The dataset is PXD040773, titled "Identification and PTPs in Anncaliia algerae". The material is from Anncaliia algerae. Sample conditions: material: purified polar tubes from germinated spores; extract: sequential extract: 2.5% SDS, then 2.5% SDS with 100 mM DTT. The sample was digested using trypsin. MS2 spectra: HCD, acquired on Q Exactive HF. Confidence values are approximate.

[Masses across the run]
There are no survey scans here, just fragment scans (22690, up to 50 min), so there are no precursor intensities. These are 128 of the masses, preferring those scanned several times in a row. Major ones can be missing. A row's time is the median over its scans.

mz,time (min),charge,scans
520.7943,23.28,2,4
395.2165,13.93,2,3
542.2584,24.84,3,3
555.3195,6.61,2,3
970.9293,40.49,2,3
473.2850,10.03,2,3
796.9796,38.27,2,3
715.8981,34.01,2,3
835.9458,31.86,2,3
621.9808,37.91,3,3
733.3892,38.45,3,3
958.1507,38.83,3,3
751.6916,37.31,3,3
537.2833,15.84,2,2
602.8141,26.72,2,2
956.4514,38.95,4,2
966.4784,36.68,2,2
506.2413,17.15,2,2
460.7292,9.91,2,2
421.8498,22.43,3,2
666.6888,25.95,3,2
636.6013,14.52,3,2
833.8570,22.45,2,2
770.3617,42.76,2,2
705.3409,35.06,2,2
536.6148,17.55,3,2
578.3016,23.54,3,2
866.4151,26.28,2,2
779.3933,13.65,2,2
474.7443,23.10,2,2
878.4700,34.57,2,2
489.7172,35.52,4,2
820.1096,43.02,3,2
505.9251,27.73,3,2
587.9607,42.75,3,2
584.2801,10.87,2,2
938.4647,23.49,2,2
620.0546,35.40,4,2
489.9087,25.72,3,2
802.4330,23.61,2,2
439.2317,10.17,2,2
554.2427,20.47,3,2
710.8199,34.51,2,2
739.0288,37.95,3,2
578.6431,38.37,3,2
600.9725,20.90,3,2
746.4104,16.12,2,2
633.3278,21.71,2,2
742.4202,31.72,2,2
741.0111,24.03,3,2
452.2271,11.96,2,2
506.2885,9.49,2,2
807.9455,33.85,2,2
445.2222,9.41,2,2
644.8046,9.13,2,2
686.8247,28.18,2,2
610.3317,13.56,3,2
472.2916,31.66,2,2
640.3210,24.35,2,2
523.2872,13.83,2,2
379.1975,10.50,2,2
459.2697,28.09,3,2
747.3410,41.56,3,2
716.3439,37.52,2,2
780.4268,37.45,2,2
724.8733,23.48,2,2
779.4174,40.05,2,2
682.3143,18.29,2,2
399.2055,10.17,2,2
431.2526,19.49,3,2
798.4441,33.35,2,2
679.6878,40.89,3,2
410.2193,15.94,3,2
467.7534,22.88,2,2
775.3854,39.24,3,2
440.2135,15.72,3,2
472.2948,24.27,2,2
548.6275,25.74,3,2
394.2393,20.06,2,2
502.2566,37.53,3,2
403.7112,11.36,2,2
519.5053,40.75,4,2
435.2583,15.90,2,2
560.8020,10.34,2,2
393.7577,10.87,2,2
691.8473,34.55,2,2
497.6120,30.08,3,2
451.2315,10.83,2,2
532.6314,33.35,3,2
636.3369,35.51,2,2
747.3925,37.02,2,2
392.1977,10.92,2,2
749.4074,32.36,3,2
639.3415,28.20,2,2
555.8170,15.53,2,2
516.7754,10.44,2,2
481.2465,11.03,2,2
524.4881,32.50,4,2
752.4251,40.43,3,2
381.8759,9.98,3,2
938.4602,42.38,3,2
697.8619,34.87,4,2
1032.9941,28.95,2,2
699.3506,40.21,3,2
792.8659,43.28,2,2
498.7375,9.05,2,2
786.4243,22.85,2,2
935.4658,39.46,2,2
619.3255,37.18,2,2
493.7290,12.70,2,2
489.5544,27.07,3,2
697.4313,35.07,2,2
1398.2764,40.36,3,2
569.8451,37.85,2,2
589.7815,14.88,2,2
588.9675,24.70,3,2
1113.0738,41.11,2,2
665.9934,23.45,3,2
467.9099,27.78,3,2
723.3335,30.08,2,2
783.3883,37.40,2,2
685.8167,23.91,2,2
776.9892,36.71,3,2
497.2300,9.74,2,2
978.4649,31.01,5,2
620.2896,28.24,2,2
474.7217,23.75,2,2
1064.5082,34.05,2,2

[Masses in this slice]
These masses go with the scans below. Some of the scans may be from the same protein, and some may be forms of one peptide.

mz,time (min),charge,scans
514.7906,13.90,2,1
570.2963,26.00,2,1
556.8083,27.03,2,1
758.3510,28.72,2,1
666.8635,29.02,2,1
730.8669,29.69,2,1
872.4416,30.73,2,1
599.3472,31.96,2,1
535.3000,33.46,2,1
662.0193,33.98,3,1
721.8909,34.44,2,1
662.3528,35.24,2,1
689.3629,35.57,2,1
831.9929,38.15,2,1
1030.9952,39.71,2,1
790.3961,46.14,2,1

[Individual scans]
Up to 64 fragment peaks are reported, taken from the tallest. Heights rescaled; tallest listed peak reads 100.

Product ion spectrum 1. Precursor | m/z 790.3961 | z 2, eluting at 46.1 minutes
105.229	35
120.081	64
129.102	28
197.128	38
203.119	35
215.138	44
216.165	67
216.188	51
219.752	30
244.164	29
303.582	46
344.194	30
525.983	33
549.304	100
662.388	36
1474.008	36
Putative peptide: ITFMDYFIPSFAK [probable]
From: Clathrin/coatomer adaptor adaptin-like N-terminal domain-containing protein (H312_00495, A0A059F417)
Ion assignments: 120.081 [imm. F] | 129.102 [y1-H2O] | 197.128 [b2-H2O] | 215.138 [b2] | 344.194 [b3-H2O] | 549.304 [y5] | 662.388 [y6]

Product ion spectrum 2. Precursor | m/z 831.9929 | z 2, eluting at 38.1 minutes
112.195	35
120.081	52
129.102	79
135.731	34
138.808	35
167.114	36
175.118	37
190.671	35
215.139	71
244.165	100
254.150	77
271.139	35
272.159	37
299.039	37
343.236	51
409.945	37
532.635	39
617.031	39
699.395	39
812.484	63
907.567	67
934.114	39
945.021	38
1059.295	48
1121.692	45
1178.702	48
Putative peptide: ITGVNGPLVILDNIPK [probable]
From: Vacuolar proton pump subunit B (H312_03044, A0A059EY05)
Ion assignments: 129.102 [y1-H2O] | 215.139 [b2] | 244.165 [y2] | 254.150 [b3-H2O] | 271.139 [int. GVN] | 272.159 [b3] | 699.395 [y6] | 812.484 [y7] | 1121.692 [y10] | 1178.702 [y11]

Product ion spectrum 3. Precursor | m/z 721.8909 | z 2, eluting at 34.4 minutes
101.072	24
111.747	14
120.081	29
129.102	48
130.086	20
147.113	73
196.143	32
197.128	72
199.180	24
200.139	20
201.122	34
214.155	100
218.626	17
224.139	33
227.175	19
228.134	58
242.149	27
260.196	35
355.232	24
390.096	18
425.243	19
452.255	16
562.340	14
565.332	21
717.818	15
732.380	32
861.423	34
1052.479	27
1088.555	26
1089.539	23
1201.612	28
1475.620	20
Putative peptide: QLLNLEDEDILK [confident]
From: Clathrin/coatomer adaptor adaptin-like N-terminal domain-containing protein (H312_00495, A0A059F417)
Ion assignments: 101.072 [a1] | 129.102 [y1-H2O] | 130.086 [y1-NH3] | 147.113 [y1] | 199.180 [int. LL-CO] | 200.139 [int. LN-CO] | 214.155 [a2] | 224.139 [b2-H2O] | 227.175 [int. LL] | 228.134 [int. LN] | 242.149 [b2] | 260.196 [y2] | 355.232 [b3] | 452.255 [b4-NH3] | 565.332 [b5-NH3] | 732.380 [y6] | 861.423 [y7] | 1052.479 [b9-H2O] | 1088.555 [y9] | 1201.612 [y10]

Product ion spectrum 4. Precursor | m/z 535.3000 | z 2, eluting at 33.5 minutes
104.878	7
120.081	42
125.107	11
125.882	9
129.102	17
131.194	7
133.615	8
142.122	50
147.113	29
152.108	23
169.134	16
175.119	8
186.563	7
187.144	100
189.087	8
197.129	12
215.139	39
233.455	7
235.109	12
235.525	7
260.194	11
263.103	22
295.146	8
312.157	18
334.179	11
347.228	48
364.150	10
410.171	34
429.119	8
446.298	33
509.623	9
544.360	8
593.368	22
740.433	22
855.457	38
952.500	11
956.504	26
Putative peptide: LTDFFVSLK [confident]
From: Uncharacterized protein (H312_00664, A0A059F3X3)
Ion assignments: 120.081 [imm. F] | 129.102 [y1-H2O] | 147.113 [y1] | 187.144 [a2] | 197.129 [b2-H2O] | 215.139 [b2] | 235.109 [int. DF-CO] | 260.194 [y2] | 263.103 [int. DF] | 295.146 [int. FF] | 312.157 [b3-H2O] | 347.228 [y3] | 364.150 [int. TDF] | 410.171 [int. DFF] | 446.298 [y4] | 593.368 [y5] | 740.433 [y6] | 855.457 [y7] | 956.504 [y8]

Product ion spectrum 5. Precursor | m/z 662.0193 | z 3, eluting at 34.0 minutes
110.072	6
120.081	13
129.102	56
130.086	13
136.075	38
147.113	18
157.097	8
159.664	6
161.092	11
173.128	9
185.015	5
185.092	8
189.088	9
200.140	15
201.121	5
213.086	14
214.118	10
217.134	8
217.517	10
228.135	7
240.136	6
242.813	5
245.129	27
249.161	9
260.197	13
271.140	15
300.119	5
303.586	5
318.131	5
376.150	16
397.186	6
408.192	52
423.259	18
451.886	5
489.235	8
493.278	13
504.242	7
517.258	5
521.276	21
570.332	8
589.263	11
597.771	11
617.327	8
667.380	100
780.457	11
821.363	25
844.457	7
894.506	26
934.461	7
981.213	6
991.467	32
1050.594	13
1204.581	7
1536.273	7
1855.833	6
Putative peptide: TSEKPDYLGVNIPFYIK [confident]
From: Uncharacterized protein (H312_01525, A0A059F240)
Ion assignments: 120.081 [imm. F] | 129.102 [y1-H2O] | 130.086 [y1-NH3] | 136.075 [imm. Y] | 147.113 [y1] | 157.097 [int. GV] | 161.092 [a2] | 185.092 [int. PD-CO] | 189.088 [b2] | 200.140 [int. NI-CO] | 213.086 [int. PD] | 214.118 [int. VN] | 217.134 [int. PF-CO] | 228.135 [int. NI] | 245.129 [int. PF] | 260.197 [y2] | 271.140 [int. GVN] | 300.119 [b3-H2O] | 318.131 [b3] | 376.150 [int. PDY] | 408.192 [int. PFY] | 423.259 [y3] | 489.235 [int. PDYL] | 504.242 [int. KPDY] | 521.276 [int. IPFY] | 570.332 [y4] | 667.380 [y5] | 780.457 [y6] | 821.363 [b7] | 894.506 [y7] | 934.461 [b8] | 991.467 [b9] | 1050.594 [y9] | 1204.581 [b11]

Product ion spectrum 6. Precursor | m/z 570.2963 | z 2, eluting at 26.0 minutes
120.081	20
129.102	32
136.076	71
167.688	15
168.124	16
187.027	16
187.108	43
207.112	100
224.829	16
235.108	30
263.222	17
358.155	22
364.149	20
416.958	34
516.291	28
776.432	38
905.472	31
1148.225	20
Putative peptide: AYEFININR [probable]
From: CSC1/OSCA1-like 7TM region domain-containing protein (H312_01681, A0A059F0S9)
Ion assignments: 120.081 [imm. F] | 136.076 [imm. Y] | 207.112 [a2] | 235.108 [b2] | 364.149 [b3] | 516.291 [y4] | 776.432 [y6] | 905.472 [y7]

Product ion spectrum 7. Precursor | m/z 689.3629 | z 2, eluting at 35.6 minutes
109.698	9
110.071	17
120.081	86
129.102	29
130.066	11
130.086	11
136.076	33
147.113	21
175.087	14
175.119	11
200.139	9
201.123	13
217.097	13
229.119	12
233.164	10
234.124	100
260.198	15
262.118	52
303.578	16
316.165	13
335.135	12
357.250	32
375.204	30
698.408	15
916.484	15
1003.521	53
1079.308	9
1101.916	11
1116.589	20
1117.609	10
Putative peptide: NFLSSMLNNPLK [confident]
From: Clathrin/coatomer adaptor adaptin-like N-terminal domain-containing protein (H312_00495, A0A059F417)
Ion assignments: 120.081 [imm. F] | 129.102 [y1-H2O] | 130.086 [y1-NH3] | 147.113 [y1] | 201.123 [int. LS] | 234.124 [a2] | 260.198 [y2] | 262.118 [b2] | 357.250 [y3] | 375.204 [b3] | 698.408 [y6] | 916.484 [y8] | 1003.521 [y9] | 1116.589 [y10]

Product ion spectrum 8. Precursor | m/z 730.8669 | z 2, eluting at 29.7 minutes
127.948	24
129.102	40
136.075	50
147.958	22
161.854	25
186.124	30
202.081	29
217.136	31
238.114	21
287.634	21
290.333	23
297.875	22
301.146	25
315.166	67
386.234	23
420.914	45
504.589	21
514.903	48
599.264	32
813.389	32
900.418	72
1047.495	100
Putative peptide: ISNVFSTLSDSYK [probable]
From: Clathrin/coatomer adaptor adaptin-like N-terminal domain-containing protein (H312_00495, A0A059F417)
Ion assignments: 129.102 [y1-H2O] | 136.075 [imm. Y] | 202.081 [int. SN] | 315.166 [b3] | 599.264 [y5] | 813.389 [y7] | 900.418 [y8] | 1047.495 [y9]

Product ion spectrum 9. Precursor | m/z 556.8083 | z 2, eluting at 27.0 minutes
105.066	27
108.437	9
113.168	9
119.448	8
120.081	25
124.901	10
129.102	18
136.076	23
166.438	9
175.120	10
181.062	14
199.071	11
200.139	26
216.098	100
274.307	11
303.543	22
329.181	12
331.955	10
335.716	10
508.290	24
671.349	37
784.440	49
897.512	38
Putative peptide: SQILYYLGR [confident]
From: Uncharacterized protein (H312_00145, A0A059F5U5)
Ion assignments: 136.076 [imm. Y] | 175.120 [y1] | 199.071 [b2-NH3] | 216.098 [b2] | 329.181 [b3] | 508.290 [y4] | 671.349 [y5] | 784.440 [y6] | 897.512 [y7]

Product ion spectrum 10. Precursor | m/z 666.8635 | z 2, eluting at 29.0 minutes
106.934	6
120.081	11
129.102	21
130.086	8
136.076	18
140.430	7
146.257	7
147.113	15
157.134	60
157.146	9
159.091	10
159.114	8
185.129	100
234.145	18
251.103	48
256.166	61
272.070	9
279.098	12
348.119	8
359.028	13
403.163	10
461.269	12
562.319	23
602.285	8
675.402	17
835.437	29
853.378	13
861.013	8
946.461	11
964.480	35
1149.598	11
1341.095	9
Putative peptide: IAALEC(+57.02)LTNISK [confident]
From: Clathrin/coatomer adaptor adaptin-like N-terminal domain-containing protein (H312_00495, A0A059F417)
Ion assignments: 129.102 [y1-H2O] | 130.086 [y1-NH3] | 147.113 [y1] | 157.134 [a2] | 185.129 [b2] | 234.145 [y2] | 256.166 [b3] | 403.163 [int. LEC(+57.02)] | 461.269 [y4] | 562.319 [y5] | 675.402 [y6] | 835.437 [y7] | 946.461 [y8-H2O] | 964.480 [y8]

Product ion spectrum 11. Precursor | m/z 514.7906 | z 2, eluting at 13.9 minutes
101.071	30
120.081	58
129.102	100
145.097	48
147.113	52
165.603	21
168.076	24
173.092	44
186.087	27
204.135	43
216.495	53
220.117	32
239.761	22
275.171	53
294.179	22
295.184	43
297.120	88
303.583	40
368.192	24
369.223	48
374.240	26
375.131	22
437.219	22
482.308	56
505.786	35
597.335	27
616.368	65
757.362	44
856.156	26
Putative peptide: QGQVLEVAGK [confident]
From: Vacuolar proton pump subunit B (H312_03044, A0A059EY05)
Ion assignments: 101.071 [a1] | 129.102 [y1-H2O] | 147.113 [y1] | 168.076 [b2-H2O] | 186.087 [b2] | 204.135 [y2] | 275.171 [y3] | 297.120 [b3-NH3] | 374.240 [y4] | 505.786 [p-H2O 2+] | 616.368 [y6]

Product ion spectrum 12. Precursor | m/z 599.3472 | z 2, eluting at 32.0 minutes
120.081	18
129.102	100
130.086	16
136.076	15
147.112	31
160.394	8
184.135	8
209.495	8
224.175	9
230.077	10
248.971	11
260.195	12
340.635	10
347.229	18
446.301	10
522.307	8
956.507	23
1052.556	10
Compared with scan 4, this peptide measures about 128.09 Da heavier. Shared peaks include scan 4's y1, y2, y3, y4 and y8.
Putative peptide: KLTDFFVSLK [confident]
From: Uncharacterized protein (H312_00664, A0A059F3X3)
Ion assignments: 120.081 [imm. F] | 129.102 [y1-H2O] | 130.086 [y1-NH3] | 147.112 [y1] | 224.175 [b2-H2O] | 260.195 [y2] | 347.229 [y3] | 446.301 [y4] | 956.507 [y8] | 1052.556 [y9-NH3]

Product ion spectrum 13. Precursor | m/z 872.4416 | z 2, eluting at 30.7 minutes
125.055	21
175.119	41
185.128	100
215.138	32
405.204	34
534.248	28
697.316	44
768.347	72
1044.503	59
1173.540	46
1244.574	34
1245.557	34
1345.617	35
Putative peptide: IALTTAEYLAYETER [confident]
From: Vacuolar proton pump subunit B (H312_03044, A0A059EY05)
Ion assignments: 175.119 [y1] | 185.128 [b2] | 215.138 [int. LT] | 405.204 [y3] | 534.248 [y4] | 697.316 [y5] | 768.347 [y6] | 1044.503 [y8] | 1173.540 [y9] | 1244.574 [y10] | 1345.617 [y11]

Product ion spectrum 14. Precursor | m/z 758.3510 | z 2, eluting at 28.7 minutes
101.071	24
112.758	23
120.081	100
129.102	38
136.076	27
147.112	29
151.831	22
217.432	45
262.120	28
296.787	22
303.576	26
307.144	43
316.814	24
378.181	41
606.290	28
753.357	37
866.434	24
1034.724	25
Putative peptide: FNQEMIFVEAC(+57.02)K [confident]
From: Clathrin/coatomer adaptor adaptin-like N-terminal domain-containing protein (H312_00495, A0A059F417)
Ion assignments: 101.071 [imm. Q] | 120.081 [imm. F] | 129.102 [y1-H2O] | 147.112 [y1] | 262.120 [b2] | 307.144 [y2] | 378.181 [y3] | 606.290 [y5] | 753.357 [y6] | 866.434 [y7]

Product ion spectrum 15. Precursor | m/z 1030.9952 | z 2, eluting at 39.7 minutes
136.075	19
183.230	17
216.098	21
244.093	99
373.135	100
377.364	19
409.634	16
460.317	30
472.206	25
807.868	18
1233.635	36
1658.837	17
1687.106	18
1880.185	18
Putative peptide: NEEVENISSC(+57.02)IYYSLLK [probable]
From: Clathrin/coatomer adaptor adaptin-like N-terminal domain-containing protein (H312_00495, A0A059F417)
Ion assignments: 136.075 [imm. Y] | 216.098 [a2] | 244.093 [b2] | 373.135 [b3] | 460.317 [y4] | 472.206 [b4] | 1233.635 [y10]

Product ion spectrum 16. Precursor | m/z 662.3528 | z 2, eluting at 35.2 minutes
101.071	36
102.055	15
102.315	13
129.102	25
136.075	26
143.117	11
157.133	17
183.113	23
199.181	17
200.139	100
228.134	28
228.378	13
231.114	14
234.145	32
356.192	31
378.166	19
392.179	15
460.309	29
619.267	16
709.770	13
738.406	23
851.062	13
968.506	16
Putative peptide: NLQMVYDLISK [confident]
From: Uncharacterized protein (H312_00664, A0A059F3X3)
Ion assignments: 101.071 [imm. Q] | 129.102 [y1-H2O] | 136.075 [imm. Y] | 200.139 [a2] | 228.134 [b2] | 231.114 [int. MV] | 234.145 [y2] | 356.192 [b3] | 378.166 [int. VYD] | 392.179 [int. YDL] | 460.309 [y4] | 738.406 [y6] | 968.506 [y8]

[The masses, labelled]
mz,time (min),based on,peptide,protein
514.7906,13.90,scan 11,QGQVLEVAGK,Vacuolar proton pump subunit B (A0A059EY05)
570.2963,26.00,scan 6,AYEFININR,CSC1/OSCA1-like 7TM region domain-containing protein (A0A059F0S9)
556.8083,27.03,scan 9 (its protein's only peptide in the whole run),SQILYYLGR,Uncharacterized protein (A0A059F5U5) (rests on one peptide)
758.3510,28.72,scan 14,FNQEMIFVEAC(+57.02)K,Clathrin/coatomer adaptor adaptin-like N-terminal domain-containing protein (A0A059F417)
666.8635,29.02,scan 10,IAALEC(+57.02)LTNISK,Clathrin/coatomer adaptor adaptin-like N-terminal domain-containing protein (A0A059F417)
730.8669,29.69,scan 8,ISNVFSTLSDSYK,Clathrin/coatomer adaptor adaptin-like N-terminal domain-containing protein (A0A059F417)
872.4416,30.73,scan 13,IALTTAEYLAYETER,Vacuolar proton pump subunit B (A0A059EY05)
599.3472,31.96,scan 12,KLTDFFVSLK,Uncharacterized protein (A0A059F3X3)
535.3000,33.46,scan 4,LTDFFVSLK,Uncharacterized protein (A0A059F3X3)
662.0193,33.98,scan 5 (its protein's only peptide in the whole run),TSEKPDYLGVNIPFYIK,Uncharacterized protein (A0A059F240) (rests on one peptide)
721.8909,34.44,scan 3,QLLNLEDEDILK,Clathrin/coatomer adaptor adaptin-like N-terminal domain-containing protein (A0A059F417)
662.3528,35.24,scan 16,NLQMVYDLISK,Uncharacterized protein (A0A059F3X3)
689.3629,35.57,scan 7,NFLSSMLNNPLK,Clathrin/coatomer adaptor adaptin-like N-terminal domain-containing protein (A0A059F417)
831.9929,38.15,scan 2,ITGVNGPLVILDNIPK,Vacuolar proton pump subunit B (A0A059EY05)
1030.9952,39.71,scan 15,NEEVENISSC(+57.02)IYYSLLK,Clathrin/coatomer adaptor adaptin-like N-terminal domain-containing protein (A0A059F417)
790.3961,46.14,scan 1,ITFMDYFIPSFAK,Clathrin/coatomer adaptor adaptin-like N-terminal domain-containing protein (A0A059F417)

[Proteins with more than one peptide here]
- Scans 1, 3, 7, 8, 10, 14 and 15: 7 peptides of Clathrin/coatomer adaptor adaptin-like N-terminal domain-containing protein (H312_00495, A0A059F417). These scans cover residues 140-156, 188-199, 232-255, 336-348, 466-477 and 664-676 of its 766 residues.
- Scans 2, 11 and 13: 3 peptides of Vacuolar proton pump subunit B (H312_03044, A0A059EY05). These scans cover residues 19-34, 52-61 and 245-259 of its 482 residues.
- Scans 4, 12 and 16: 3 peptides of Uncharacterized protein (H312_00664, A0A059F3X3). These scans cover residues 342-351 and 359-369 of its 442 residues.